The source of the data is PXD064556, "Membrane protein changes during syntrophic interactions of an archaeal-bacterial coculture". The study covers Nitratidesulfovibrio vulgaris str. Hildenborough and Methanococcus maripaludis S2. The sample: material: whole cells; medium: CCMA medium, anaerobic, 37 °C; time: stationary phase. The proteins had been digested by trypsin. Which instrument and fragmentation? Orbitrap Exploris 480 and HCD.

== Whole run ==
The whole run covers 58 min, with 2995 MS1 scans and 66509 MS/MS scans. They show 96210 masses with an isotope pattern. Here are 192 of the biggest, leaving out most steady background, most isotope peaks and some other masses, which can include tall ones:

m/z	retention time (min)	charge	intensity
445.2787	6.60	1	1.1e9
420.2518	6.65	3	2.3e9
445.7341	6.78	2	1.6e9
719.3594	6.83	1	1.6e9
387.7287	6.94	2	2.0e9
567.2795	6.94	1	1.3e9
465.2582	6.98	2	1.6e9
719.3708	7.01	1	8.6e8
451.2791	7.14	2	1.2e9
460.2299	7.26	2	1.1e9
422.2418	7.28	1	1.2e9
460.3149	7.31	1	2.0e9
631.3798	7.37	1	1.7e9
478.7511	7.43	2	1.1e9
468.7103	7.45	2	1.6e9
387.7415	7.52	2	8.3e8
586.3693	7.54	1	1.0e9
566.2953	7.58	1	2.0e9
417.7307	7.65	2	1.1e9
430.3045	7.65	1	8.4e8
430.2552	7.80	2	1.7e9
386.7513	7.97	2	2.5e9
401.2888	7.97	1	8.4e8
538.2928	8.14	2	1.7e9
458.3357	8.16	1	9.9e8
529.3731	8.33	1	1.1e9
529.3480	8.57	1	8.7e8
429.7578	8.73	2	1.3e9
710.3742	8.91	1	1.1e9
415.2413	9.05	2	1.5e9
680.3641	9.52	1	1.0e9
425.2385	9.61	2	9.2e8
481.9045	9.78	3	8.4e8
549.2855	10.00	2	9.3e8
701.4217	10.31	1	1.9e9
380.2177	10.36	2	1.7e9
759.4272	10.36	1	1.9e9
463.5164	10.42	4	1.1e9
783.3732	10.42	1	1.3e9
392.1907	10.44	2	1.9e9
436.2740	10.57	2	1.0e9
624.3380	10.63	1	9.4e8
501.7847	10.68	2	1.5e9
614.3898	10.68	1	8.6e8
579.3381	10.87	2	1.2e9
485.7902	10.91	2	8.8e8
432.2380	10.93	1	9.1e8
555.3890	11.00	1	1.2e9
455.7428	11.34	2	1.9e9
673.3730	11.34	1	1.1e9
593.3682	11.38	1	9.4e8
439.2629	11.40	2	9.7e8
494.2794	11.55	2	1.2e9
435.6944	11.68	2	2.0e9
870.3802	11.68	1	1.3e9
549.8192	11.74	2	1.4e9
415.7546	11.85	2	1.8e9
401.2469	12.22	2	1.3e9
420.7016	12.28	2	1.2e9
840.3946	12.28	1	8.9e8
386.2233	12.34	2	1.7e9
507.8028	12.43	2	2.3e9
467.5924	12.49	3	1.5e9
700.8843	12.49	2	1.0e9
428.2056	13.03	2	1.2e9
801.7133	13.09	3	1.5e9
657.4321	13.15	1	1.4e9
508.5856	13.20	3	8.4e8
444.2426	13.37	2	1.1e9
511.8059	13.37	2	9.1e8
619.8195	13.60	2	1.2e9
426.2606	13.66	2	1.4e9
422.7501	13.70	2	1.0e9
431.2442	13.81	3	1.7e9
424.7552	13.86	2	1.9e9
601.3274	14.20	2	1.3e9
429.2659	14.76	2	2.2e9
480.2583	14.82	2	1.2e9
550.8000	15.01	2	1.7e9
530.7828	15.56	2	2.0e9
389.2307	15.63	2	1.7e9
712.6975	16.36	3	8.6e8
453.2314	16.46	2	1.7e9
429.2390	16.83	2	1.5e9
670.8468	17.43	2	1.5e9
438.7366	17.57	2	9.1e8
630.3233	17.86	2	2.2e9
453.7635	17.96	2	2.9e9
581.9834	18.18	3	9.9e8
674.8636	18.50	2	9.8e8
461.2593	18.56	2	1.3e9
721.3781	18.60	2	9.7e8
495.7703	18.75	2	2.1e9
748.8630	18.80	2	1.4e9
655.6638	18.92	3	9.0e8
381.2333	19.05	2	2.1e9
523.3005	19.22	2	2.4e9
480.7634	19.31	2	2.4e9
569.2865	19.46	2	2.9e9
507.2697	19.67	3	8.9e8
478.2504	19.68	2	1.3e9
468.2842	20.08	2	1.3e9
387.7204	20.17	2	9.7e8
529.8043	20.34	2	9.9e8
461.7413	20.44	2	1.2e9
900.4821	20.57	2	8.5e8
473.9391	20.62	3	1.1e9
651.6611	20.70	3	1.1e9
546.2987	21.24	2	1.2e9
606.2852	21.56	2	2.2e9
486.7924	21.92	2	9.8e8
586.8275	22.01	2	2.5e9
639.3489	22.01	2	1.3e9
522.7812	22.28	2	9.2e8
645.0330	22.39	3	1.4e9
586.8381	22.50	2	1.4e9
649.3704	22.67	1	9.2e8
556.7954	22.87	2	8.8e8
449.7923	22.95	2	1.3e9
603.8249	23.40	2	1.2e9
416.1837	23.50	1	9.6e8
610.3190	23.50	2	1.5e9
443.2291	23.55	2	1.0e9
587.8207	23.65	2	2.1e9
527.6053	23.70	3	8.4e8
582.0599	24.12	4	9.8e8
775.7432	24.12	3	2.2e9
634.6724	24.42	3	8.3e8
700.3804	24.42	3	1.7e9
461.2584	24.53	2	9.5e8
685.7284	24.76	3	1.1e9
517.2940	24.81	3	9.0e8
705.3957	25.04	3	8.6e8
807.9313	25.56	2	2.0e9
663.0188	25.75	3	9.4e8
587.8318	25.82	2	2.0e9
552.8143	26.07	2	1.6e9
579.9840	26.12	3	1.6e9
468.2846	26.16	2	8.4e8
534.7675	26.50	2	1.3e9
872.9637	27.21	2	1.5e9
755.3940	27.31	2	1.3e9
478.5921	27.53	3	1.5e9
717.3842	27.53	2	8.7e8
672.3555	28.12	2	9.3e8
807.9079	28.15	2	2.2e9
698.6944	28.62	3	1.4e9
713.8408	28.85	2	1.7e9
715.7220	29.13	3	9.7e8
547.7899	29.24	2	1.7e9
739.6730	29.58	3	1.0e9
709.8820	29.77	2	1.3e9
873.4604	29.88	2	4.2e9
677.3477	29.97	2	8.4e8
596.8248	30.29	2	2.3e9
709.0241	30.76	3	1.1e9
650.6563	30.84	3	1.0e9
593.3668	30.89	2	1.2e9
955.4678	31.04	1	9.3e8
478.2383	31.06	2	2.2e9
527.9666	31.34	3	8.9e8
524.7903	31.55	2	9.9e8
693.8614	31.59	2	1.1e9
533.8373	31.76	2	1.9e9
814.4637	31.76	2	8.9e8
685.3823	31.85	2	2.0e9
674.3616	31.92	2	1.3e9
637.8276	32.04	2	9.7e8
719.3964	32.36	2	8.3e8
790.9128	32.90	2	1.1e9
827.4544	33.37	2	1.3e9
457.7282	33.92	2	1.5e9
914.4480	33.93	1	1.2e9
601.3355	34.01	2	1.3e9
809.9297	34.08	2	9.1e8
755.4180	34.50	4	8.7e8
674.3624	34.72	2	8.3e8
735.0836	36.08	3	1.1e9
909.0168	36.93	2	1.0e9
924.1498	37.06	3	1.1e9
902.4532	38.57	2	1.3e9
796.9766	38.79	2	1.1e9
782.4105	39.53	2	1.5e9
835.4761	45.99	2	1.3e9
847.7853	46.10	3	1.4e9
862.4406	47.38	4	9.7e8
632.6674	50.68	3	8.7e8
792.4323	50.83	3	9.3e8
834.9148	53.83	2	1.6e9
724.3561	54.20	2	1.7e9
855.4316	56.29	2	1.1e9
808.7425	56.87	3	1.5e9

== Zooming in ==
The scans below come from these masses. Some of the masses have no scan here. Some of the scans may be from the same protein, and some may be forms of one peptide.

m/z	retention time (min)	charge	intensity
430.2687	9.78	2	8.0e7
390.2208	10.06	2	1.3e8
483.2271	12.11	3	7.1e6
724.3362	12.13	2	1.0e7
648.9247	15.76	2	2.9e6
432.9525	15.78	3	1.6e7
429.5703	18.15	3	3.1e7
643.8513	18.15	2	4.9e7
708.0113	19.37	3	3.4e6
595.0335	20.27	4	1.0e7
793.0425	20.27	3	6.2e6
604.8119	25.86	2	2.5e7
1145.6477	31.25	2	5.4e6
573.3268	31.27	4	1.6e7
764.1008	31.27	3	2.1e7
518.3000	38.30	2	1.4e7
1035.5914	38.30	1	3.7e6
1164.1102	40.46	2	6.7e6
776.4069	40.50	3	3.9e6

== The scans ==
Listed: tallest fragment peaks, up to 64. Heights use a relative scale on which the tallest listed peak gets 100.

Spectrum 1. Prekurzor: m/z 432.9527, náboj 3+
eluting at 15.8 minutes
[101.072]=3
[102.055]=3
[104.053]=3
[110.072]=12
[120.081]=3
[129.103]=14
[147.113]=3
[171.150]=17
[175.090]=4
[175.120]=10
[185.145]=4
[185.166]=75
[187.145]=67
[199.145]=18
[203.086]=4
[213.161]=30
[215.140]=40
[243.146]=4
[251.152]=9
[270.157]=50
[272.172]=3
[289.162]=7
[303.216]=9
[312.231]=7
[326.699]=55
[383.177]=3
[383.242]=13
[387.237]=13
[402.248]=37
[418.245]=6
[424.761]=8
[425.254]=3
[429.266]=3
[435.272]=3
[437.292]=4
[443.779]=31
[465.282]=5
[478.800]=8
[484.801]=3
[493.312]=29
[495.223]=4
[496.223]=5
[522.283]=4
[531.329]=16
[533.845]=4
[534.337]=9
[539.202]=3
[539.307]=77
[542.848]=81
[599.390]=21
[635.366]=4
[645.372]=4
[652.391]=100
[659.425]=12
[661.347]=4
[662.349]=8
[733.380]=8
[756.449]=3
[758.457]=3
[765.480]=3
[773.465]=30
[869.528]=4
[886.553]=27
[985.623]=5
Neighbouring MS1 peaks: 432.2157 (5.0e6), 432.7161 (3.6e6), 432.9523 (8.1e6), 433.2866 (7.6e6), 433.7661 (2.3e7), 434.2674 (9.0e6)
Putative peptide: VIVVINKIDRK
Match confidence: very strong, 99%
Fragment ions:
[101.072]=3 n/a
[102.055]=3 n/a
[104.053]=3 n/a
[110.072]=12 n/a
[120.081]=3 n/a
[129.103]=14 y1-H2O
[147.113]=3 y1
[171.150]=17 n/a
[175.090]=4 n/a
[175.120]=10 n/a
[185.145]=4 n/a
[185.166]=75 a2
[187.145]=67 n/a
[199.145]=18 n/a
[203.086]=4 n/a
[213.161]=30 b2
[215.140]=40 n/a
[243.146]=4 n/a
[251.152]=9 n/a
[270.157]=50 n/a
[272.172]=3 n/a
[289.162]=7 n/a
[303.216]=9 y2
[312.231]=7 b3
[326.699]=55 n/a
[383.177]=3 n/a
[383.242]=13 n/a
[387.237]=13 y6²⁺
[402.248]=37 n/a
[418.245]=6 y3
[424.761]=8 n/a
[425.254]=3 n/a
[429.266]=3 n/a
[435.272]=3 y7-NH3²⁺
[437.292]=4 n/a
[443.779]=31 y7²⁺
[465.282]=5 n/a
[478.800]=8 n/a
[484.801]=3 y8-NH3²⁺
[493.312]=29 y8²⁺
[495.223]=4 n/a
[496.223]=5 n/a
[522.283]=4 n/a
[531.329]=16 y4
[533.845]=4 y9-H2O²⁺
[534.337]=9 y9-NH3²⁺
[539.202]=3 n/a
[539.307]=77 n/a
[542.848]=81 y9²⁺
[599.390]=21 y10²⁺
[635.366]=4 n/a
[645.372]=4 n/a
[652.391]=100 n/a
[659.425]=12 y5
[661.347]=4 n/a
[662.349]=8 n/a
[733.380]=8 n/a
[756.449]=3 y6-NH3
[758.457]=3 n/a
[765.480]=3 n/a
[773.465]=30 y6
[869.528]=4 y7-NH3
[886.553]=27 y7
[985.623]=5 y8
Likely also present: TLLHLNR, charge 2, m/z 433.77; its peaks: 175.12 (y1); 215.14 (b2); 289.16 (y2); 402.25 (y3); 465.28 (b4); 539.31 (y4); 652.39 (y5); 765.48 (y6)

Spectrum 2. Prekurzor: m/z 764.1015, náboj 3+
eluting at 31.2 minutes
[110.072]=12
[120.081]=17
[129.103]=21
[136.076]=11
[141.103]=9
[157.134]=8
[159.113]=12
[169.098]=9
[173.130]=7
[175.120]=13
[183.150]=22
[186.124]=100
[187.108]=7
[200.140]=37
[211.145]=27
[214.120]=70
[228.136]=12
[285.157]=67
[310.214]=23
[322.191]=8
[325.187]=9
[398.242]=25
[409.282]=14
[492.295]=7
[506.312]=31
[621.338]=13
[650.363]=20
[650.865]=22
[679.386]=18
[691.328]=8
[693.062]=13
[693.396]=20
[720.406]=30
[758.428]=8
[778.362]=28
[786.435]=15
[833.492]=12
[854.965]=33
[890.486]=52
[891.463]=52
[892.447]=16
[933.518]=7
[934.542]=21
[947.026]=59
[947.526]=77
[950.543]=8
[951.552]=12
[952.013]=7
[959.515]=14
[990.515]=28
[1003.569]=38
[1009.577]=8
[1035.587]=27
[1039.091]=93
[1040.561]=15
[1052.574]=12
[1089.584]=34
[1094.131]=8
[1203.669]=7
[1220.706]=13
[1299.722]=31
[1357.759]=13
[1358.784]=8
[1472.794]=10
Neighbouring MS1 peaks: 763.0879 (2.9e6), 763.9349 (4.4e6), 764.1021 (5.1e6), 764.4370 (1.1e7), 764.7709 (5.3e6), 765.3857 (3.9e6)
Putative peptide: NVAIIAHVDHGKTTLVDALFR
Match confidence: very strong, 99%
Fragment ions:
[110.072]=12 imm. H
[120.081]=17 imm. F
[129.103]=21 n/a
[136.076]=11 n/a
[141.103]=9 n/a
[157.134]=8 n/a
[159.113]=12 n/a
[169.098]=9 n/a
[173.130]=7 n/a
[175.120]=13 y1
[183.150]=22 n/a
[186.124]=100 a2
[187.108]=7 n/a
[200.140]=37 n/a
[211.145]=27 n/a
[214.120]=70 b2
[228.136]=12 n/a
[285.157]=67 b3
[310.214]=23 n/a
[322.191]=8 y2
[325.187]=9 n/a
[398.242]=25 b4
[409.282]=14 n/a
[492.295]=7 n/a
[506.312]=31 y4
[621.338]=13 y5
[650.363]=20 n/a
[650.865]=22 n/a
[679.386]=18 y12²⁺
[691.328]=8 n/a
[693.062]=13 y19³⁺
[693.396]=20 y19³⁺ 13C
[720.406]=30 y6
[758.428]=8 p-NH3³⁺
[778.362]=28 n/a
[786.435]=15 y14²⁺
[833.492]=12 y7
[854.965]=33 y15²⁺
[890.486]=52 y16²⁺
[891.463]=52 n/a
[892.447]=16 n/a
[933.518]=7 b9
[934.542]=21 y8
[947.026]=59 y17²⁺
[947.526]=77 y17²⁺ 13C
[950.543]=8 n/a
[951.552]=12 n/a
[952.013]=7 n/a
[959.515]=14 n/a
[990.515]=28 n/a
[1003.569]=38 y18²⁺
[1009.577]=8 n/a
[1035.587]=27 y9
[1039.091]=93 y19²⁺
[1040.561]=15 n/a
[1052.574]=12 b10-H2O
[1089.584]=34 n/a
[1094.131]=8 n/a
[1203.669]=7 n/a
[1220.706]=13 y11
[1299.722]=31 n/a
[1357.759]=13 y12
[1358.784]=8 n/a
[1472.794]=10 y13
Likely also present: NLPIVVLSTEGQEK, charge 2, m/z 763.93; its peaks: 228.14 (b2); 325.19 (b3); 691.33 (y6); 778.36 (y7); 990.52 (y9); 1089.58 (y10); 1299.72 (y12)

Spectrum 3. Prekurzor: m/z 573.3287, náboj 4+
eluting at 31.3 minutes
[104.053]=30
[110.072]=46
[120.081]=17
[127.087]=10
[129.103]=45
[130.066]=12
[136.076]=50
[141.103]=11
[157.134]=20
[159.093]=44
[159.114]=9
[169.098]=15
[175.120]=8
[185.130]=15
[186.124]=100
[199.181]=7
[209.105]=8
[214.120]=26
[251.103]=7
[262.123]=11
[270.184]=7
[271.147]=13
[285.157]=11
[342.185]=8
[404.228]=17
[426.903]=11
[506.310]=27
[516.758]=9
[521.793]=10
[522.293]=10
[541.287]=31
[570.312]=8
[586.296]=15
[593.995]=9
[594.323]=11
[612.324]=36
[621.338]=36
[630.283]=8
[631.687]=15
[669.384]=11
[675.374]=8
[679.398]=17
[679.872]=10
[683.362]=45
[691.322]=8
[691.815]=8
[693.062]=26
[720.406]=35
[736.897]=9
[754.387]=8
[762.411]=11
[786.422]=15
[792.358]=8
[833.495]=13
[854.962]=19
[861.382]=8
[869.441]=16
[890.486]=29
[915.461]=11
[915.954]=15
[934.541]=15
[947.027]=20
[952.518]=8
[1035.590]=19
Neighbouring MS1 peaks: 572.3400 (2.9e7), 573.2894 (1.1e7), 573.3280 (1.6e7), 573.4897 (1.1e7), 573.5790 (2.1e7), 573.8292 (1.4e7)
Same neutral mass as scan 2, in a different charge state and at about the same time. Recurring here: that scan's y6, y7, y8, y9, y15²⁺, y16²⁺, y17²⁺ and y19³⁺.
Putative peptide: NVAIIAHVDHGKTTLVDALFR
Match confidence: very strong, 99%
Fragment ions:
[104.053]=30 n/a
[110.072]=46 imm. H
[120.081]=17 imm. F
[127.087]=10 n/a
[129.103]=45 n/a
[130.066]=12 n/a
[136.076]=50 n/a
[141.103]=11 n/a
[157.134]=20 int AI-CO
[159.093]=44 n/a
[159.114]=9 n/a
[169.098]=15 n/a
[175.120]=8 y1
[185.130]=15 int AI
[186.124]=100 a2
[199.181]=7 n/a
[209.105]=8 int AH
[214.120]=26 b2
[251.103]=7 n/a
[262.123]=11 n/a
[270.184]=7 n/a
[271.147]=13 n/a
[285.157]=11 b3
[342.185]=8 n/a
[404.228]=17 n/a
[426.903]=11 n/a
[506.310]=27 y4
[516.758]=9 n/a
[521.793]=10 n/a
[522.293]=10 n/a
[541.287]=31 n/a
[570.312]=8 y15³⁺
[586.296]=15 n/a
[593.995]=9 y16³⁺
[594.323]=11 y16³⁺ 13C
[612.324]=36 n/a
[621.338]=36 y5
[630.283]=8 n/a
[631.687]=15 y17³⁺
[669.384]=11 y18³⁺
[675.374]=8 n/a
[679.398]=17 n/a
[679.872]=10 n/a
[683.362]=45 n/a
[691.322]=8 n/a
[691.815]=8 n/a
[693.062]=26 y19³⁺
[720.406]=35 y6
[736.897]=9 y13²⁺
[754.387]=8 n/a
[762.411]=11 n/a
[786.422]=15 n/a
[792.358]=8 n/a
[833.495]=13 y7
[854.962]=19 y15²⁺
[861.382]=8 n/a
[869.441]=16 n/a
[890.486]=29 y16²⁺
[915.461]=11 n/a
[915.954]=15 n/a
[934.541]=15 y8
[947.027]=20 y17²⁺
[952.518]=8 n/a
[1035.590]=19 y9
Likely also present: MKKPLDLDTVHAMYADYWAAHQTR, charge 5, m/z 573.09; its peaks: 404.23 (y3); 541.29 (y4); 612.32 (y5); 683.36 (y6); 869.44 (y7)

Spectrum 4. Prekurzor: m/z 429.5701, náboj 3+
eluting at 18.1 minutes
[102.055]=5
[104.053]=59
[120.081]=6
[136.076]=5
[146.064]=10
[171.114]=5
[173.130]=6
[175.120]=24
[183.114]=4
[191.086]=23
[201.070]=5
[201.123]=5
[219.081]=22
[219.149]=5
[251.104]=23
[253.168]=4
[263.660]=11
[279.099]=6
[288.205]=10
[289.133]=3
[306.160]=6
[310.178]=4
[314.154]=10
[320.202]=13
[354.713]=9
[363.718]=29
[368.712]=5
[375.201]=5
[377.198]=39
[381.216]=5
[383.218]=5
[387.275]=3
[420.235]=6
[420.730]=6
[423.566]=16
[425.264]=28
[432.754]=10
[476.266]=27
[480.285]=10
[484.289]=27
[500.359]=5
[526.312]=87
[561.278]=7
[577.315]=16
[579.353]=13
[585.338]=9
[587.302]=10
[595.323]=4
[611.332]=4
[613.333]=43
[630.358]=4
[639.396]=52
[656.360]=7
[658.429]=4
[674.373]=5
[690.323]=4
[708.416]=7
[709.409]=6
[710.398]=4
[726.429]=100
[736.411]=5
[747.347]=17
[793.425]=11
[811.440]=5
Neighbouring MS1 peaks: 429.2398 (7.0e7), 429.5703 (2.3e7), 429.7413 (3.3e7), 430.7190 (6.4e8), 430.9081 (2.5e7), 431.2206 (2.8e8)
Putative peptide: IRVDEPTVAMR
Match confidence: very strong, 99%
Fragment ions:
[102.055]=5 imm. E
[104.053]=59 imm. M
[120.081]=6 n/a
[136.076]=5 n/a
[146.064]=10 n/a
[171.114]=5 n/a
[173.130]=6 n/a
[175.120]=24 y1
[183.114]=4 n/a
[191.086]=23 n/a
[201.070]=5 n/a
[201.123]=5 n/a
[219.081]=22 n/a
[219.149]=5 n/a
[251.104]=23 n/a
[253.168]=4 b2-NH3
[263.660]=11 n/a
[279.099]=6 n/a
[288.205]=10 n/a
[289.133]=3 y2-NH3
[306.160]=6 y2
[310.178]=4 n/a
[314.154]=10 n/a
[320.202]=13 n/a
[354.713]=9 n/a
[363.718]=29 n/a
[368.712]=5 n/a
[375.201]=5 n/a
[377.198]=39 y3
[381.216]=5 n/a
[383.218]=5 n/a
[387.275]=3 n/a
[420.235]=6 n/a
[420.730]=6 n/a
[423.566]=16 p-H2O³⁺
[425.264]=28 n/a
[432.754]=10 n/a
[476.266]=27 y4
[480.285]=10 n/a
[484.289]=27 b4
[500.359]=5 n/a
[526.312]=87 n/a
[561.278]=7 n/a
[577.315]=16 y5
[579.353]=13 n/a
[585.338]=9 a5
[587.302]=10 y10²⁺
[595.323]=4 b5-H2O
[611.332]=4 n/a
[613.333]=43 b5
[630.358]=4 n/a
[639.396]=52 n/a
[656.360]=7 y6-H2O
[658.429]=4 n/a
[674.373]=5 y6
[690.323]=4 n/a
[708.416]=7 n/a
[709.409]=6 n/a
[710.398]=4 n/a
[726.429]=100 n/a
[736.411]=5 n/a
[747.347]=17 n/a
[793.425]=11 b7-H2O
[811.440]=5 b7

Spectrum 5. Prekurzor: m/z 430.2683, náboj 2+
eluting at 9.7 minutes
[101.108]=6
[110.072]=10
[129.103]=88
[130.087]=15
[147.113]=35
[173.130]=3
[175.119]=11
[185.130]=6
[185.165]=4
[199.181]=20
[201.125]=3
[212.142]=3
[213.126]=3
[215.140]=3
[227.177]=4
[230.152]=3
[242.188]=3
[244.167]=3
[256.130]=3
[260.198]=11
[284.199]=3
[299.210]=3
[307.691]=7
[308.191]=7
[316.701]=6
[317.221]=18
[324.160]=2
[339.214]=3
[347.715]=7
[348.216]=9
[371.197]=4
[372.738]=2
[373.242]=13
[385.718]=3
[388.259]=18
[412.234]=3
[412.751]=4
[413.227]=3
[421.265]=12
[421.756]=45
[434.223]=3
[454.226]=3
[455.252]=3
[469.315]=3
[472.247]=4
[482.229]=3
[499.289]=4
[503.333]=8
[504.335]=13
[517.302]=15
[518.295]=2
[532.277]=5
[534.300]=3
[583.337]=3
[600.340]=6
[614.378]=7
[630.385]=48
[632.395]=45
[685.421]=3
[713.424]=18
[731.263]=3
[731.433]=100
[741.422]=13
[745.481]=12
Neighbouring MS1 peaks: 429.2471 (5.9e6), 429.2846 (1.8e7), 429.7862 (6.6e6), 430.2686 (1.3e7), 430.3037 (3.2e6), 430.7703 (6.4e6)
Putative peptide: KTLEAGLK
Match confidence: very strong, 99%
Fragment ions:
[101.108]=6 a1
[110.072]=10 n/a
[129.103]=88 y1-H2O
[130.087]=15 y1-NH3
[147.113]=35 y1
[173.130]=3 n/a
[175.119]=11 n/a
[185.130]=6 n/a
[185.165]=4 n/a
[199.181]=20 n/a
[201.125]=3 n/a
[212.142]=3 b2-H2O
[213.126]=3 b2-NH3
[215.140]=3 int TL
[227.177]=4 n/a
[230.152]=3 b2
[242.188]=3 y2-H2O
[244.167]=3 n/a
[256.130]=3 n/a
[260.198]=11 y2
[284.199]=3 n/a
[299.210]=3 y3-H2O
[307.691]=7 n/a
[308.191]=7 n/a
[316.701]=6 n/a
[317.221]=18 y3
[324.160]=2 n/a
[339.214]=3 n/a
[347.715]=7 n/a
[348.216]=9 b7-H2O²⁺
[371.197]=4 int LEAG
[372.738]=2 n/a
[373.242]=13 n/a
[385.718]=3 n/a
[388.259]=18 y4
[412.234]=3 n/a
[412.751]=4 n/a
[413.227]=3 n/a
[421.265]=12 p-H2O²⁺
[421.756]=45 p-NH3²⁺
[434.223]=3 n/a
[454.226]=3 n/a
[455.252]=3 b4-NH3
[469.315]=3 n/a
[472.247]=4 n/a
[482.229]=3 n/a
[499.289]=4 y5-H2O
[503.333]=8 n/a
[504.335]=13 n/a
[517.302]=15 y5
[518.295]=2 n/a
[532.277]=5 n/a
[534.300]=3 n/a
[583.337]=3 n/a
[600.340]=6 b6
[614.378]=7 n/a
[630.385]=48 y6
[632.395]=45 n/a
[685.421]=3 n/a
[713.424]=18 b7
[731.263]=3 n/a
[731.433]=100 y7
[741.422]=13 n/a
[745.481]=12 n/a

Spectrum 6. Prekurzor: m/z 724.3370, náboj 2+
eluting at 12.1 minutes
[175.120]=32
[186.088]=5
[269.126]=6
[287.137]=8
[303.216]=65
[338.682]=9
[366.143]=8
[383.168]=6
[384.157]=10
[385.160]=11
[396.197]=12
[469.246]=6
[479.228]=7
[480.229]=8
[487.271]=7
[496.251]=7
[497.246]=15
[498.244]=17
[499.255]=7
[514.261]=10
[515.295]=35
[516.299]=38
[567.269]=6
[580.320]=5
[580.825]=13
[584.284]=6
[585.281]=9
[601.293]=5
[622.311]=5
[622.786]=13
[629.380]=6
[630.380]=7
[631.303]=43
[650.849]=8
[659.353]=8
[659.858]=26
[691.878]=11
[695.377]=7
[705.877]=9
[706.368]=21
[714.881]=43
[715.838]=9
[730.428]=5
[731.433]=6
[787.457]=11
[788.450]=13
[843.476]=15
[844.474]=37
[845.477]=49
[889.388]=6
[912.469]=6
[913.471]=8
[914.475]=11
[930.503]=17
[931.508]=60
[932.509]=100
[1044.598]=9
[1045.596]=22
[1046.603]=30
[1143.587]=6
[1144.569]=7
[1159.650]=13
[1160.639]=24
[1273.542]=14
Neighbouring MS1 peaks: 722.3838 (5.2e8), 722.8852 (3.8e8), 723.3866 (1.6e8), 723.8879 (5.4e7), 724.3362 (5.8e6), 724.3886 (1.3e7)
Putative peptide: ADQQVDDRVMDR
Match confidence: strong, 90%
Fragment ions:
[175.120]=32 y1
[186.088]=5 n/a
[269.126]=6 n/a
[287.137]=8 a3
[303.216]=65 n/a
[338.682]=9 n/a
[366.143]=8 n/a
[383.168]=6 n/a
[384.157]=10 n/a
[385.160]=11 n/a
[396.197]=12 y6²⁺
[469.246]=6 n/a
[479.228]=7 n/a
[480.229]=8 n/a
[487.271]=7 n/a
[496.251]=7 n/a
[497.246]=15 n/a
[498.244]=17 n/a
[499.255]=7 n/a
[514.261]=10 n/a
[515.295]=35 n/a
[516.299]=38 n/a
[567.269]=6 y9²⁺
[580.320]=5 n/a
[580.825]=13 n/a
[584.284]=6 n/a
[585.281]=9 n/a
[601.293]=5 n/a
[622.311]=5 n/a
[622.786]=13 y10-NH3²⁺
[629.380]=6 n/a
[630.380]=7 n/a
[631.303]=43 y10²⁺
[650.849]=8 n/a
[659.353]=8 n/a
[659.858]=26 n/a
[691.878]=11 n/a
[695.377]=7 n/a
[705.877]=9 n/a
[706.368]=21 n/a
[714.881]=43 n/a
[715.838]=9 n/a
[730.428]=5 n/a
[731.433]=6 n/a
[787.457]=11 n/a
[788.450]=13 n/a
[843.476]=15 n/a
[844.474]=37 n/a
[845.477]=49 n/a
[889.388]=6 y7-NH3
[912.469]=6 n/a
[913.471]=8 n/a
[914.475]=11 n/a
[930.503]=17 n/a
[931.508]=60 n/a
[932.509]=100 n/a
[1044.598]=9 n/a
[1045.596]=22 n/a
[1046.603]=30 n/a
[1143.587]=6 n/a
[1144.569]=7 n/a
[1159.650]=13 n/a
[1160.639]=24 n/a
[1273.542]=14 b11

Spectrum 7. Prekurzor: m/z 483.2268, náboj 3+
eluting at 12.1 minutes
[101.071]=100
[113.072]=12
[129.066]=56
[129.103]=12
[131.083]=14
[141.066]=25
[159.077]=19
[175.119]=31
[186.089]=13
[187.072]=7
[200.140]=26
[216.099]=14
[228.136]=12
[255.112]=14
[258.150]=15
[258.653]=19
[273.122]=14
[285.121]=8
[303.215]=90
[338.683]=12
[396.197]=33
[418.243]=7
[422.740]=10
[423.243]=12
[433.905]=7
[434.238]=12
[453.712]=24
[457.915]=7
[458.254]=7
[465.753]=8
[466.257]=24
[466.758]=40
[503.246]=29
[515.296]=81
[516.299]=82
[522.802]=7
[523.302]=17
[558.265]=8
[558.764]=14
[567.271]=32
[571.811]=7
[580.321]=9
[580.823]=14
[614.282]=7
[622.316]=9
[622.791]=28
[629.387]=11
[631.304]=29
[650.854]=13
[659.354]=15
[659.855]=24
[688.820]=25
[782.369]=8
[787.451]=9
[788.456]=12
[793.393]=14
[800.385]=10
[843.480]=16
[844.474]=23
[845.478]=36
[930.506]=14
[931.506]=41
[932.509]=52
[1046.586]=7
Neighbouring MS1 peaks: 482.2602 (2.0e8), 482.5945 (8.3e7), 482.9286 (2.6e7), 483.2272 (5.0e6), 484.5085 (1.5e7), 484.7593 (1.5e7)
Same neutral mass as scan 6, in a different charge state and at about the same time. Shared peaks include scan 6's y1, y6²⁺, y9²⁺ and y10²⁺.
Putative peptide: ADQQVDDRVMDR
Match confidence: very strong, 99%
Fragment ions:
[101.071]=100 imm. Q
[113.072]=12 n/a
[129.066]=56 n/a
[129.103]=12 n/a
[131.083]=14 n/a
[141.066]=25 n/a
[159.077]=19 a2
[175.119]=31 y1
[186.089]=13 n/a
[187.072]=7 b2
[200.140]=26 n/a
[216.099]=14 n/a
[228.136]=12 n/a
[255.112]=14 n/a
[258.150]=15 n/a
[258.653]=19 n/a
[273.122]=14 y2-NH3
[285.121]=8 n/a
[303.215]=90 n/a
[338.683]=12 y5²⁺
[396.197]=33 y6²⁺
[418.243]=7 n/a
[422.740]=10 n/a
[423.243]=12 n/a
[433.905]=7 n/a
[434.238]=12 n/a
[453.712]=24 y7²⁺
[457.915]=7 n/a
[458.254]=7 n/a
[465.753]=8 n/a
[466.257]=24 n/a
[466.758]=40 n/a
[503.246]=29 y8²⁺
[515.296]=81 n/a
[516.299]=82 n/a
[522.802]=7 n/a
[523.302]=17 n/a
[558.265]=8 y9-H2O²⁺
[558.764]=14 y9-NH3²⁺
[567.271]=32 y9²⁺
[571.811]=7 n/a
[580.321]=9 n/a
[580.823]=14 n/a
[614.282]=7 n/a
[622.316]=9 n/a
[622.791]=28 y10-NH3²⁺
[629.387]=11 n/a
[631.304]=29 y10²⁺
[650.854]=13 n/a
[659.354]=15 n/a
[659.855]=24 n/a
[688.820]=25 y11²⁺
[782.369]=8 n/a
[787.451]=9 n/a
[788.456]=12 n/a
[793.393]=14 n/a
[800.385]=10 n/a
[843.480]=16 n/a
[844.474]=23 n/a
[845.478]=36 n/a
[930.506]=14 n/a
[931.506]=41 n/a
[932.509]=52 n/a
[1046.586]=7 n/a
Likely also present: GAGTNLSGGTIPDKR, charge 3, m/z 481.93; its peaks: 129.07 (b2); 186.09 (b3); 303.22 (y2); 418.24 (y3); 515.30 (y4); 930.51 (y9)

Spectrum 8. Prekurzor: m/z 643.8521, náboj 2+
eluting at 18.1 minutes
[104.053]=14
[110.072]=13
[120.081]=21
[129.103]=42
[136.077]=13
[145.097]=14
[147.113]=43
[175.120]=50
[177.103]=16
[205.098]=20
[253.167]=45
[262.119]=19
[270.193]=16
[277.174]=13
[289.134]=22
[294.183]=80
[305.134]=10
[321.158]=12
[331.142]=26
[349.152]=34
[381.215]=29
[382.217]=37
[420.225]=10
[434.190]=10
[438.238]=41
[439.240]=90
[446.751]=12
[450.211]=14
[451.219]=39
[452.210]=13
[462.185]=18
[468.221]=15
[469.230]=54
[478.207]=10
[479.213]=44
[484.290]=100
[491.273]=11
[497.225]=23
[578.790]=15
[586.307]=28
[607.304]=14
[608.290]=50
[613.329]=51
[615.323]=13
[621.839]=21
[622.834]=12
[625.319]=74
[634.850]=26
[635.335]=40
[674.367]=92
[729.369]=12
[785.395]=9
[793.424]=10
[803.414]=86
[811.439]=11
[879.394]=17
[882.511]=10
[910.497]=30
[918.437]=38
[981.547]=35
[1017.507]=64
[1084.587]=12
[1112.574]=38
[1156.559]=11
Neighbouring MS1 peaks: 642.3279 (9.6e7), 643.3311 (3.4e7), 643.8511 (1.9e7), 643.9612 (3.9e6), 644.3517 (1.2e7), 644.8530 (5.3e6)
The same neutral mass as scan 4, at another charge and at about the same time. Shared peaks include scan 4's b4, b5, b7, y1 and y6.
Putative peptide: IRVDEPTVAMR
Match confidence: very strong, 99%
Fragment ions:
[104.053]=14 imm. M
[110.072]=13 n/a
[120.081]=21 n/a
[129.103]=42 n/a
[136.077]=13 n/a
[145.097]=14 n/a
[147.113]=43 n/a
[175.120]=50 y1
[177.103]=16 n/a
[205.098]=20 n/a
[253.167]=45 b2-NH3
[262.119]=19 n/a
[270.193]=16 b2
[277.174]=13 n/a
[289.134]=22 y2-NH3
[294.183]=80 n/a
[305.134]=10 n/a
[321.158]=12 n/a
[331.142]=26 n/a
[349.152]=34 n/a
[381.215]=29 n/a
[382.217]=37 n/a
[420.225]=10 n/a
[434.190]=10 n/a
[438.238]=41 n/a
[439.240]=90 n/a
[446.751]=12 b8-H2O²⁺
[450.211]=14 n/a
[451.219]=39 n/a
[452.210]=13 n/a
[462.185]=18 n/a
[468.221]=15 n/a
[469.230]=54 n/a
[478.207]=10 n/a
[479.213]=44 n/a
[484.290]=100 b4
[491.273]=11 b9²⁺
[497.225]=23 n/a
[578.790]=15 y10-NH3²⁺
[586.307]=28 n/a
[607.304]=14 n/a
[608.290]=50 n/a
[613.329]=51 b5
[615.323]=13 n/a
[621.839]=21 n/a
[622.834]=12 n/a
[625.319]=74 n/a
[634.850]=26 p-H2O²⁺
[635.335]=40 p-NH3²⁺
[674.367]=92 y6
[729.369]=12 n/a
[785.395]=9 y7-H2O
[793.424]=10 b7-H2O
[803.414]=86 y7
[811.439]=11 b7
[879.394]=17 n/a
[882.511]=10 a8
[910.497]=30 b8
[918.437]=38 y8
[981.547]=35 b9
[1017.507]=64 y9
[1084.587]=12 a10
[1112.574]=38 b10
[1156.559]=11 y10-NH3

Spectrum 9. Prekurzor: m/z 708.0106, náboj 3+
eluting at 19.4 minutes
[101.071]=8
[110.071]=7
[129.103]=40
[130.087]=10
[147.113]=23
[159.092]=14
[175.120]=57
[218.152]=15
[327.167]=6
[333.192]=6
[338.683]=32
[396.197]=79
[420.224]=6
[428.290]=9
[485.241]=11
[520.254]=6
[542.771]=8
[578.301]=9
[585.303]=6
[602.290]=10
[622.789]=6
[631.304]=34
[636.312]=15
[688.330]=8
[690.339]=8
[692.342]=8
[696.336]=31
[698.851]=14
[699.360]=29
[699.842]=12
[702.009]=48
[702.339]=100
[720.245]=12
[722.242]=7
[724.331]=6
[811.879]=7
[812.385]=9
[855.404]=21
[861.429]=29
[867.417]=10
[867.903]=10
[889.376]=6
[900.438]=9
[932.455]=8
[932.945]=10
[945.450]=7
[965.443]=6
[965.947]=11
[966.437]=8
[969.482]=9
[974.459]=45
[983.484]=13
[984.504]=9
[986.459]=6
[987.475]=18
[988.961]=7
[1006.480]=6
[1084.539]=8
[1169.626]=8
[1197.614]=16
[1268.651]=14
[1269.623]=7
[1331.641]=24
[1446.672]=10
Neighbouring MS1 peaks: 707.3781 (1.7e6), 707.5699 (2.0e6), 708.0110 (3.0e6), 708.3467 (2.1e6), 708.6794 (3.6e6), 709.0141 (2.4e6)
Relative to scan 6, the neutral mass is about 674.35 Da heavier. The peaks in common include scan 6's y1, y6²⁺ and y10²⁺.
Putative peptide: QSGVFRADQQVDDRVMDR
Match confidence: strong, 90%
Fragment ions:
[101.071]=8 a1
[110.071]=7 n/a
[129.103]=40 n/a
[130.087]=10 n/a
[147.113]=23 n/a
[159.092]=14 n/a
[175.120]=57 y1
[218.152]=15 n/a
[327.167]=6 n/a
[333.192]=6 n/a
[338.683]=32 y5²⁺
[396.197]=79 y6²⁺
[420.224]=6 n/a
[428.290]=9 n/a
[485.241]=11 n/a
[520.254]=6 y4
[542.771]=8 n/a
[578.301]=9 n/a
[585.303]=6 n/a
[602.290]=10 n/a
[622.789]=6 y10-NH3²⁺
[631.304]=34 y10²⁺
[636.312]=15 y16³⁺
[688.330]=8 n/a
[690.339]=8 n/a
[692.342]=8 n/a
[696.336]=31 n/a
[698.851]=14 n/a
[699.360]=29 n/a
[699.842]=12 n/a
[702.009]=48 p-H2O³⁺
[702.339]=100 p-NH3³⁺
[720.245]=12 n/a
[722.242]=7 n/a
[724.331]=6 y12²⁺
[811.879]=7 n/a
[812.385]=9 n/a
[855.404]=21 n/a
[861.429]=29 b8
[867.417]=10 y14-NH3²⁺
[867.903]=10 n/a
[889.376]=6 n/a
[900.438]=9 n/a
[932.455]=8 n/a
[932.945]=10 n/a
[945.450]=7 y16-NH3²⁺
[965.443]=6 n/a
[965.947]=11 b17-NH3²⁺
[966.437]=8 n/a
[969.482]=9 n/a
[974.459]=45 b17²⁺
[983.484]=13 n/a
[984.504]=9 n/a
[986.459]=6 n/a
[987.475]=18 y8-H2O
[988.961]=7 n/a
[1006.480]=6 n/a
[1084.539]=8 n/a
[1169.626]=8 n/a
[1197.614]=16 n/a
[1268.651]=14 n/a
[1269.623]=7 n/a
[1331.641]=24 b12
[1446.672]=10 b13

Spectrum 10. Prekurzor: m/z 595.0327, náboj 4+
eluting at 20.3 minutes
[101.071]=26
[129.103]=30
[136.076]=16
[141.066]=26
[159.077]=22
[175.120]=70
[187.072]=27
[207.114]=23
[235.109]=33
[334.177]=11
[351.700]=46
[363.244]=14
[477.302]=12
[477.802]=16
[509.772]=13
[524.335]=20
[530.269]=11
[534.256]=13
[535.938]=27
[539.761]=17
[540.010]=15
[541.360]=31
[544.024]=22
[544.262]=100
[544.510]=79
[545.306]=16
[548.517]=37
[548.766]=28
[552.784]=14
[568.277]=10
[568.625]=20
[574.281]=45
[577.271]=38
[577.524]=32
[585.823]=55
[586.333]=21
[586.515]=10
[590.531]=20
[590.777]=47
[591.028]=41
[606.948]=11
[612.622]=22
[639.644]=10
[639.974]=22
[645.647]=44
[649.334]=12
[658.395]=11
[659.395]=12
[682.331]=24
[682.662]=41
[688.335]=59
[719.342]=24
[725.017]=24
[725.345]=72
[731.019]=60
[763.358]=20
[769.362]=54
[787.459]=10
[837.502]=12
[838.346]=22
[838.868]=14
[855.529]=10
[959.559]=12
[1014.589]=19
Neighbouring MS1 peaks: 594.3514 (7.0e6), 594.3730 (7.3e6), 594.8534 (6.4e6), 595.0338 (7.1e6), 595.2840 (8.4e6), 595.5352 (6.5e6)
Putative peptide: ADQQVDDRVMDRMDLERER
Match confidence: very strong, 99%
Fragment ions:
[101.071]=26 imm. Q
[129.103]=30 n/a
[136.076]=16 n/a
[141.066]=26 n/a
[159.077]=22 a2
[175.120]=70 y1
[187.072]=27 b2
[207.114]=23 n/a
[235.109]=33 n/a
[334.177]=11 n/a
[351.700]=46 y5²⁺
[363.244]=14 n/a
[477.302]=12 n/a
[477.802]=16 n/a
[509.772]=13 n/a
[524.335]=20 n/a
[530.269]=11 n/a
[534.256]=13 n/a
[535.938]=27 y12³⁺
[539.761]=17 n/a
[540.010]=15 n/a
[541.360]=31 n/a
[544.024]=22 n/a
[544.262]=100 n/a
[544.510]=79 n/a
[545.306]=16 n/a
[548.517]=37 y17⁴⁺
[548.766]=28 y17⁴⁺ 13C
[552.784]=14 y8²⁺
[568.277]=10 n/a
[568.625]=20 n/a
[574.281]=45 y13³⁺
[577.271]=38 y18⁴⁺
[577.524]=32 y18⁴⁺ 13C
[585.823]=55 n/a
[586.333]=21 n/a
[586.515]=10 n/a
[590.531]=20 p-H2O⁴⁺
[590.777]=47 p-NH3⁴⁺
[591.028]=41 p-NH3⁴⁺ 13C
[606.948]=11 n/a
[612.622]=22 y14³⁺
[639.644]=10 n/a
[639.974]=22 n/a
[645.647]=44 y15³⁺
[649.334]=12 n/a
[658.395]=11 n/a
[659.395]=12 n/a
[682.331]=24 n/a
[682.662]=41 n/a
[688.335]=59 y16³⁺
[719.342]=24 n/a
[725.017]=24 n/a
[725.345]=72 n/a
[731.019]=60 y17³⁺
[763.358]=20 n/a
[769.362]=54 y18³⁺
[787.459]=10 n/a
[837.502]=12 n/a
[838.346]=22 n/a
[838.868]=14 n/a
[855.529]=10 n/a
[959.559]=12 n/a
[1014.589]=19 n/a

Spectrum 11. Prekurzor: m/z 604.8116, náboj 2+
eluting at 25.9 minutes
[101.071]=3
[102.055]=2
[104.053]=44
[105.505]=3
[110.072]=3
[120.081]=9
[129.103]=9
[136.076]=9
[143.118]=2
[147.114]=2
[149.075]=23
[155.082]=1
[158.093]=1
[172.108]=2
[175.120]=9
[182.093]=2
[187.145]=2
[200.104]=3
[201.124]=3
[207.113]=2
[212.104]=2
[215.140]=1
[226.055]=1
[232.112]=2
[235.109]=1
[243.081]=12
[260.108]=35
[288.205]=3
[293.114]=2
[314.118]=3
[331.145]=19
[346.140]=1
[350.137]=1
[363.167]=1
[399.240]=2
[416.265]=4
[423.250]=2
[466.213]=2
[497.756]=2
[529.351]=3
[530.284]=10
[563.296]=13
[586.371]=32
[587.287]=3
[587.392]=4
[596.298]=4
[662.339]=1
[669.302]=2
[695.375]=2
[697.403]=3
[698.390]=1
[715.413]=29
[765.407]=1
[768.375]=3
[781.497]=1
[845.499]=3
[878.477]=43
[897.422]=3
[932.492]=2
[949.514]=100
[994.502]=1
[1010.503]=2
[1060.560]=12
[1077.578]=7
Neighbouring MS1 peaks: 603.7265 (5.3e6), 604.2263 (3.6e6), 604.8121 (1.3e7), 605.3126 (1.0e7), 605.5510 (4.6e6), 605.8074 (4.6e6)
Putative peptide: MQAYEGLQLR
Match confidence: very strong, 99%
Fragment ions:
[101.071]=3 imm. Q
[102.055]=2 imm. E
[104.053]=44 imm. M
[105.505]=3 n/a
[110.072]=3 n/a
[120.081]=9 n/a
[129.103]=9 n/a
[136.076]=9 imm. Y
[143.118]=2 n/a
[147.114]=2 n/a
[149.075]=23 n/a
[155.082]=1 n/a
[158.093]=1 y1-NH3
[172.108]=2 n/a
[175.120]=9 y1
[182.093]=2 n/a
[187.145]=2 n/a
[200.104]=3 n/a
[201.124]=3 n/a
[207.113]=2 int AY-CO
[212.104]=2 n/a
[215.140]=1 n/a
[226.055]=1 n/a
[232.112]=2 a2
[235.109]=1 int AY
[243.081]=12 b2-NH3
[260.108]=35 b2
[288.205]=3 y2
[293.114]=2 int YE
[314.118]=3 b3-NH3
[331.145]=19 b3
[346.140]=1 n/a
[350.137]=1 int YEG
[363.167]=1 int QAY
[399.240]=2 y3-NH3
[416.265]=4 y3
[423.250]=2 n/a
[466.213]=2 n/a
[497.756]=2 n/a
[529.351]=3 y4
[530.284]=10 y9-H2O²⁺
[563.296]=13 n/a
[586.371]=32 y5
[587.287]=3 n/a
[587.392]=4 n/a
[596.298]=4 p-NH3²⁺
[662.339]=1 n/a
[669.302]=2 n/a
[695.375]=2 n/a
[697.403]=3 y6-H2O
[698.390]=1 y6-NH3
[715.413]=29 y6
[765.407]=1 n/a
[768.375]=3 n/a
[781.497]=1 n/a
[845.499]=3 n/a
[878.477]=43 y7
[897.422]=3 n/a
[932.492]=2 y8-NH3
[949.514]=100 y8
[994.502]=1 n/a
[1010.503]=2 n/a
[1060.560]=12 n/a
[1077.578]=7 y9
Likely also present: QALEVMAEYR, charge 2, m/z 605.31; its peaks: 200.10 (b2); 669.30 (y5); 768.38 (y6); 897.42 (y7); 1010.50 (y8)

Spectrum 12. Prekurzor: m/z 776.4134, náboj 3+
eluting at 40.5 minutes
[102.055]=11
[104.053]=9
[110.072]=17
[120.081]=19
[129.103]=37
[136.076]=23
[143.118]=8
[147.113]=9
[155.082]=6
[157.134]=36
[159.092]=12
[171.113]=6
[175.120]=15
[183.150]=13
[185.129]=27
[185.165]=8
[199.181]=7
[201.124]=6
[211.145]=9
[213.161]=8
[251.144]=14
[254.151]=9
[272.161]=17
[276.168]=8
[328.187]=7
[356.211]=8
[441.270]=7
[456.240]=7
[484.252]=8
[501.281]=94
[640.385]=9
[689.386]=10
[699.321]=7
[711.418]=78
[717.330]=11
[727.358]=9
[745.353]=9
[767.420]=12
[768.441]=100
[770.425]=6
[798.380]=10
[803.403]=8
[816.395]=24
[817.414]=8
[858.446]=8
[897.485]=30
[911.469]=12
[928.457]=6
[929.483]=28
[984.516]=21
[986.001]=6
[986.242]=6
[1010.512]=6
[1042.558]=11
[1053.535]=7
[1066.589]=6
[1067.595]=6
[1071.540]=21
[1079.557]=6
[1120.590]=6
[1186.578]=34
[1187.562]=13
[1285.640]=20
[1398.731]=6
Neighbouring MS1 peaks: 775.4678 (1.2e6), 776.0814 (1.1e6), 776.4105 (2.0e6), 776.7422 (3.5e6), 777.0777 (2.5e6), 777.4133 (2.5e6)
Putative peptide: ALSMADGAVLLVDSSEGPLPQTR
Match confidence: strong, 90%
Fragment ions:
[102.055]=11 imm. E
[104.053]=9 imm. M
[110.072]=17 n/a
[120.081]=19 n/a
[129.103]=37 n/a
[136.076]=23 n/a
[143.118]=8 int AV-CO
[147.113]=9 n/a
[155.082]=6 int GP
[157.134]=36 a2
[159.092]=12 n/a
[171.113]=6 int AV
[175.120]=15 y1
[183.150]=13 int PL-CO
[185.129]=27 b2
[185.165]=8 int VL-CO
[199.181]=7 n/a
[201.124]=6 int LS
[211.145]=9 int PL
[213.161]=8 int VL
[251.144]=14 y4²⁺
[254.151]=9 b3-H2O
[272.161]=17 b3
[276.168]=8 y2
[328.187]=7 int LVD
[356.211]=8 y6²⁺
[441.270]=7 int LLVD
[456.240]=7 n/a
[484.252]=8 y4-NH3
[501.281]=94 y4
[640.385]=9 n/a
[689.386]=10 n/a
[699.321]=7 b8-H2O
[711.418]=78 y6
[717.330]=11 b8
[727.358]=9 n/a
[745.353]=9 n/a
[767.420]=12 n/a
[768.441]=100 y7
[770.425]=6 n/a
[798.380]=10 b9-H2O
[803.403]=8 n/a
[816.395]=24 b9
[817.414]=8 n/a
[858.446]=8 n/a
[897.485]=30 y8
[911.469]=12 b10-H2O
[928.457]=6 n/a
[929.483]=28 b10
[984.516]=21 y9
[986.001]=6 n/a
[986.242]=6 n/a
[1010.512]=6 n/a
[1042.558]=11 b11
[1053.535]=7 y10-H2O
[1066.589]=6 n/a
[1067.595]=6 n/a
[1071.540]=21 y10
[1079.557]=6 n/a
[1120.590]=6 n/a
[1186.578]=34 y11
[1187.562]=13 n/a
[1285.640]=20 y12
[1398.731]=6 y13

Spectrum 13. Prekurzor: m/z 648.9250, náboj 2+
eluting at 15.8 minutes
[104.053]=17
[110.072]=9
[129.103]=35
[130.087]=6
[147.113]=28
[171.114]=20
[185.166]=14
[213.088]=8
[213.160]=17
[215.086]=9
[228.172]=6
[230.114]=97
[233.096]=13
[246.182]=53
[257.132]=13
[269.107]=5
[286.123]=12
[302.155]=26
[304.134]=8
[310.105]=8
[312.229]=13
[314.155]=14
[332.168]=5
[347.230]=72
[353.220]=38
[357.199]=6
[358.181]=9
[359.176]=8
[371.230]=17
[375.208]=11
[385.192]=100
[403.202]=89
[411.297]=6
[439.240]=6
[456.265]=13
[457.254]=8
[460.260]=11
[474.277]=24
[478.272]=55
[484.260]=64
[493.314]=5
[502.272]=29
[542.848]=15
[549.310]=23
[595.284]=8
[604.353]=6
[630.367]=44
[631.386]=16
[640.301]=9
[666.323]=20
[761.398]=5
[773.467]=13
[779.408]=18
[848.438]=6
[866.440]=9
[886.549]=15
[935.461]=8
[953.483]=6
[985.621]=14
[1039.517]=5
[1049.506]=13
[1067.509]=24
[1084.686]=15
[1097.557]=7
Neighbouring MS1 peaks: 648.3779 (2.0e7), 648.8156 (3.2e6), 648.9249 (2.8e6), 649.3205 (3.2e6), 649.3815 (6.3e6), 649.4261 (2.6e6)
Same neutral mass as scan 1, at another charge and at about the same time. The peaks in common include scan 1's b2, b3, y1, y6, y7, y8, y8²⁺ and y9²⁺.
Putative peptide: VIVVINKIDRK
Match confidence: strong, 90%
Fragment ions:
[104.053]=17 n/a
[110.072]=9 n/a
[129.103]=35 y1-H2O
[130.087]=6 y1-NH3
[147.113]=28 y1
[171.114]=20 n/a
[185.166]=14 a2
[213.088]=8 n/a
[213.160]=17 b2
[215.086]=9 n/a
[228.172]=6 n/a
[230.114]=97 n/a
[233.096]=13 n/a
[246.182]=53 n/a
[257.132]=13 n/a
[269.107]=5 n/a
[286.123]=12 n/a
[302.155]=26 n/a
[304.134]=8 n/a
[310.105]=8 n/a
[312.229]=13 b3
[314.155]=14 n/a
[332.168]=5 n/a
[347.230]=72 n/a
[353.220]=38 n/a
[357.199]=6 n/a
[358.181]=9 n/a
[359.176]=8 n/a
[371.230]=17 n/a
[375.208]=11 n/a
[385.192]=100 n/a
[403.202]=89 n/a
[411.297]=6 b4
[439.240]=6 n/a
[456.265]=13 n/a
[457.254]=8 n/a
[460.260]=11 n/a
[474.277]=24 n/a
[478.272]=55 n/a
[484.260]=64 n/a
[493.314]=5 y8²⁺
[502.272]=29 n/a
[542.848]=15 y9²⁺
[549.310]=23 n/a
[595.284]=8 n/a
[604.353]=6 n/a
[630.367]=44 n/a
[631.386]=16 n/a
[640.301]=9 n/a
[666.323]=20 n/a
[761.398]=5 n/a
[773.467]=13 y6
[779.408]=18 n/a
[848.438]=6 n/a
[866.440]=9 n/a
[886.549]=15 y7
[935.461]=8 n/a
[953.483]=6 n/a
[985.621]=14 y8
[1039.517]=5 n/a
[1049.506]=13 n/a
[1067.509]=24 n/a
[1084.686]=15 y9
[1097.557]=7 n/a

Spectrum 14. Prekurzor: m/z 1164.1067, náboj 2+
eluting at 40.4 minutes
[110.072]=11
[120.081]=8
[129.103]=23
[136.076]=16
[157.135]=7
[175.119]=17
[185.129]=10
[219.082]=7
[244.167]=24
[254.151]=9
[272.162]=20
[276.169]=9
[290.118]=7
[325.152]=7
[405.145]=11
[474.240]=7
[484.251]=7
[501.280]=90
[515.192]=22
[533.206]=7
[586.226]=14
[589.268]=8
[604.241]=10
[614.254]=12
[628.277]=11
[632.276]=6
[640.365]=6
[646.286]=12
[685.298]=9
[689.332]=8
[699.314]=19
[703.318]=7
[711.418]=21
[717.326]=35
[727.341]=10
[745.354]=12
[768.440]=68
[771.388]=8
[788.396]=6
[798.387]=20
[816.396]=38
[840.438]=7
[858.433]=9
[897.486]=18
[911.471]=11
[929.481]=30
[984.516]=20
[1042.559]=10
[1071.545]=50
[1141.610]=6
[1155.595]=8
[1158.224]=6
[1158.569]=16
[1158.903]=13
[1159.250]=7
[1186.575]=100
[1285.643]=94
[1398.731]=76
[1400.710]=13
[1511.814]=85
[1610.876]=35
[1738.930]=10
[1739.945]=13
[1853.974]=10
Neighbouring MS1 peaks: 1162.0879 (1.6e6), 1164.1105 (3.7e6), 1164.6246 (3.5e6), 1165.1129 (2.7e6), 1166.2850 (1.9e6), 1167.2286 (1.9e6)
Same neutral mass as scan 12, in a different charge state and at about the same time. Recurring here: that scan's y6, y7, y8, y9, y10, y11, y12 and y13.
Putative peptide: ALSMADGAVLLVDSSEGPLPQTR
Match confidence: very strong, 99%
Fragment ions:
[110.072]=11 n/a
[120.081]=8 n/a
[129.103]=23 n/a
[136.076]=16 n/a
[157.135]=7 a2
[175.119]=17 y1
[185.129]=10 b2
[219.082]=7 int SM
[244.167]=24 a3
[254.151]=9 b3-H2O
[272.162]=20 b3
[276.169]=9 y2
[290.118]=7 int SMA
[325.152]=7 n/a
[405.145]=11 int SMAD
[474.240]=7 b5
[484.251]=7 y4-NH3
[501.280]=90 y4
[515.192]=22 n/a
[533.206]=7 n/a
[586.226]=14 n/a
[589.268]=8 b6
[604.241]=10 n/a
[614.254]=12 n/a
[628.277]=11 b7-H2O
[632.276]=6 n/a
[640.365]=6 n/a
[646.286]=12 b7
[685.298]=9 n/a
[689.332]=8 a8
[699.314]=19 b8-H2O
[703.318]=7 n/a
[711.418]=21 y6
[717.326]=35 b8
[727.341]=10 n/a
[745.354]=12 n/a
[768.440]=68 y7
[771.388]=8 n/a
[788.396]=6 a9
[798.387]=20 b9-H2O
[816.396]=38 b9
[840.438]=7 n/a
[858.433]=9 n/a
[897.486]=18 y8
[911.471]=11 b10-H2O
[929.481]=30 b10
[984.516]=20 y9
[1042.559]=10 b11
[1071.545]=50 y10
[1141.610]=6 n/a
[1155.595]=8 p-NH3²⁺
[1158.224]=6 n/a
[1158.569]=16 n/a
[1158.903]=13 n/a
[1159.250]=7 n/a
[1186.575]=100 y11
[1285.643]=94 y12
[1398.731]=76 y13
[1400.710]=13 n/a
[1511.814]=85 y14
[1610.876]=35 y15
[1738.930]=10 y17
[1739.945]=13 y17 13C
[1853.974]=10 y18

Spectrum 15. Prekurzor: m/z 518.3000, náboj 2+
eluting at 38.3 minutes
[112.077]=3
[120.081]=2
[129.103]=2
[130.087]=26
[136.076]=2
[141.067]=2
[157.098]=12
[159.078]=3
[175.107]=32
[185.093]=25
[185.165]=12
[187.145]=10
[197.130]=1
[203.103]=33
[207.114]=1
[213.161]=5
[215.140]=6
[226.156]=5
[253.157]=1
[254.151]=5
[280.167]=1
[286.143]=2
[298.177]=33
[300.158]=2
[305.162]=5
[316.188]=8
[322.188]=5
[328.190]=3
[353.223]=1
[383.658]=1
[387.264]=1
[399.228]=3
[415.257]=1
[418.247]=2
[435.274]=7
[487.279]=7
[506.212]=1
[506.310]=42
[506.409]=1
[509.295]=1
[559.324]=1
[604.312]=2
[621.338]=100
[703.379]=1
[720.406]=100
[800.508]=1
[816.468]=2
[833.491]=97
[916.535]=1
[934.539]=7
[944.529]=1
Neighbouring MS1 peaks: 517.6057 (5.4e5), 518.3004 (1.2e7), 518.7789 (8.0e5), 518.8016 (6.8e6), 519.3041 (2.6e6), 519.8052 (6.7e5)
Against scan 2, the neutral mass is about 1254.70 Da lighter. Shared peaks include scan 2's y2, y4, y5, y6, y7 and y8.
Putative peptide: TTLVDALFR
Match confidence: very strong, 99%
Fragment ions:
[112.077]=3 n/a
[120.081]=2 imm. F
[129.103]=2 n/a
[130.087]=26 n/a
[136.076]=2 n/a
[141.067]=2 n/a
[157.098]=12 n/a
[159.078]=3 n/a
[175.107]=32 a2
[185.093]=25 b2-H2O
[185.165]=12 int LV-CO
[187.145]=10 int TL-CO
[197.130]=1 int TL-H2O
[203.103]=33 b2
[207.114]=1 n/a
[213.161]=5 int LV
[215.140]=6 int TL
[226.156]=5 n/a
[253.157]=1 n/a
[254.151]=5 n/a
[280.167]=1 n/a
[286.143]=2 int VDA
[298.177]=33 b3-H2O
[300.158]=2 int DAL
[305.162]=5 y2-NH3
[316.188]=8 b3
[322.188]=5 y2
[328.190]=3 int LVD
[353.223]=1 n/a
[383.658]=1 n/a
[387.264]=1 a4
[399.228]=3 int LVDA
[415.257]=1 b4
[418.247]=2 y3-NH3
[435.274]=7 y3
[487.279]=7 n/a
[506.212]=1 n/a
[506.310]=42 y4
[506.409]=1 n/a
[509.295]=1 p-H2O²⁺
[559.324]=1 n/a
[604.312]=2 y5-NH3
[621.338]=100 y5
[703.379]=1 y6-NH3
[720.406]=100 y6
[800.508]=1 n/a
[816.468]=2 y7-NH3
[833.491]=97 y7
[916.535]=1 y8-H2O
[934.539]=7 y8
[944.529]=1 n/a

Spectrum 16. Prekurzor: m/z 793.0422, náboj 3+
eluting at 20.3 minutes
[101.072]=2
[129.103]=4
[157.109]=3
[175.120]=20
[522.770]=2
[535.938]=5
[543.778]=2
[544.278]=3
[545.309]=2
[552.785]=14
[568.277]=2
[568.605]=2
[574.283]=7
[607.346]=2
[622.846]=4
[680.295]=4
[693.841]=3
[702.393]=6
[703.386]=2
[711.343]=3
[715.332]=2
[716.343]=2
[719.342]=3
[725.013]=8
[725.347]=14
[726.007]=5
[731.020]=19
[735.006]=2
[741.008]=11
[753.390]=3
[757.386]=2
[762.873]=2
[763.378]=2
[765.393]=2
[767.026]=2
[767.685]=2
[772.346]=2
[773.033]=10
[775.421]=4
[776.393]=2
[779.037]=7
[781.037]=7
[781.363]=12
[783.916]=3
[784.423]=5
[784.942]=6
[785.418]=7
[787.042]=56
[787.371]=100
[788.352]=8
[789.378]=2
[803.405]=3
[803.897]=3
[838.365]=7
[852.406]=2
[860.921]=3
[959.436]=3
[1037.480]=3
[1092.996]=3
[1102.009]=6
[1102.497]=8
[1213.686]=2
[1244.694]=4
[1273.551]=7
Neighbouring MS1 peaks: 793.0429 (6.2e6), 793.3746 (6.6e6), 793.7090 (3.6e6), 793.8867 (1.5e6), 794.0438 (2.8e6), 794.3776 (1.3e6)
The same neutral mass as scan 10, in a different charge state and at about the same time. Shared peaks include that scan's y1, y8²⁺ and y17³⁺.
Putative peptide: ADQQVDDRVMDRMDLERER
Match confidence: very strong, 99%
Fragment ions:
[101.072]=2 imm. Q
[129.103]=4 n/a
[157.109]=3 y1-H2O
[175.120]=20 y1
[522.770]=2 n/a
[535.938]=5 n/a
[543.778]=2 y8-H2O²⁺
[544.278]=3 n/a
[545.309]=2 n/a
[552.785]=14 y8²⁺
[568.277]=2 n/a
[568.605]=2 n/a
[574.283]=7 n/a
[607.346]=2 n/a
[622.846]=4 n/a
[680.295]=4 n/a
[693.841]=3 n/a
[702.393]=6 y5
[703.386]=2 n/a
[711.343]=3 n/a
[715.332]=2 b12²⁺
[716.343]=2 y11-H2O²⁺
[719.342]=3 n/a
[725.013]=8 n/a
[725.347]=14 y11²⁺
[726.007]=5 n/a
[731.020]=19 y17³⁺
[735.006]=2 n/a
[741.008]=11 n/a
[753.390]=3 n/a
[757.386]=2 n/a
[762.873]=2 n/a
[763.378]=2 n/a
[765.393]=2 n/a
[767.026]=2 n/a
[767.685]=2 n/a
[772.346]=2 n/a
[773.033]=10 n/a
[775.421]=4 n/a
[776.393]=2 n/a
[779.037]=7 n/a
[781.037]=7 n/a
[781.363]=12 n/a
[783.916]=3 n/a
[784.423]=5 n/a
[784.942]=6 n/a
[785.418]=7 n/a
[787.042]=56 p-H2O³⁺
[787.371]=100 p-NH3³⁺
[788.352]=8 n/a
[789.378]=2 n/a
[803.405]=3 y12²⁺
[803.897]=3 n/a
[838.365]=7 b14²⁺
[852.406]=2 y13-NH3²⁺
[860.921]=3 y13²⁺
[959.436]=3 b16²⁺
[1037.480]=3 b17²⁺
[1092.996]=3 b18-H2O²⁺
[1102.009]=6 b18²⁺
[1102.497]=8 n/a
[1213.686]=2 n/a
[1244.694]=4 n/a
[1273.551]=7 b11

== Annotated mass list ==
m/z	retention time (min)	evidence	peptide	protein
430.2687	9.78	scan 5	KTLEAGLK	typA
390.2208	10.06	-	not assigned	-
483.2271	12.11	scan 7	ADQQVDDRVMDR	typA
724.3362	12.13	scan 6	ADQQVDDRVMDR	typA
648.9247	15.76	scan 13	VIVVINKIDRK	typA
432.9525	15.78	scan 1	VIVVINKIDRK	typA
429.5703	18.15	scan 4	IRVDEPTVAMR	typA
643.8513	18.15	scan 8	IRVDEPTVAMR	typA
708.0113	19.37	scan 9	QSGVFRADQQVDDRVMDR	typA
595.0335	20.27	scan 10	ADQQVDDRVMDRMDLERER	typA
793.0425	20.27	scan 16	ADQQVDDRVMDRMDLERER	typA
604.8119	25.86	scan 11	MQAYEGLQLR	typA
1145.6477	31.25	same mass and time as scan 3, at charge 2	NVAIIAHVDHGKTTLVDALFR	typA
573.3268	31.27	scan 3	NVAIIAHVDHGKTTLVDALFR	typA
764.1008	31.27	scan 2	NVAIIAHVDHGKTTLVDALFR	typA
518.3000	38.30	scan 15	TTLVDALFR	typA
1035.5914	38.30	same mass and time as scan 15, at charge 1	TTLVDALFR	typA
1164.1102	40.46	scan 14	ALSMADGAVLLVDSSEGPLPQTR	typA
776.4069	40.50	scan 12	ALSMADGAVLLVDSSEGPLPQTR	typA

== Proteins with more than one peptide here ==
- Scans 1, 2, 3, 4, 5, 6, 7, 8, 9, 10, 11, 12, 13, 14, 15 and 16: 10 peptides of Large ribosomal subunit assembly factor BipA (typA, Q729W6, Nitratidesulfovibrio vulgaris). These scans cover residues 12-57, 93-115, 120-138, 259-268 and 305-315 of its 613 residues.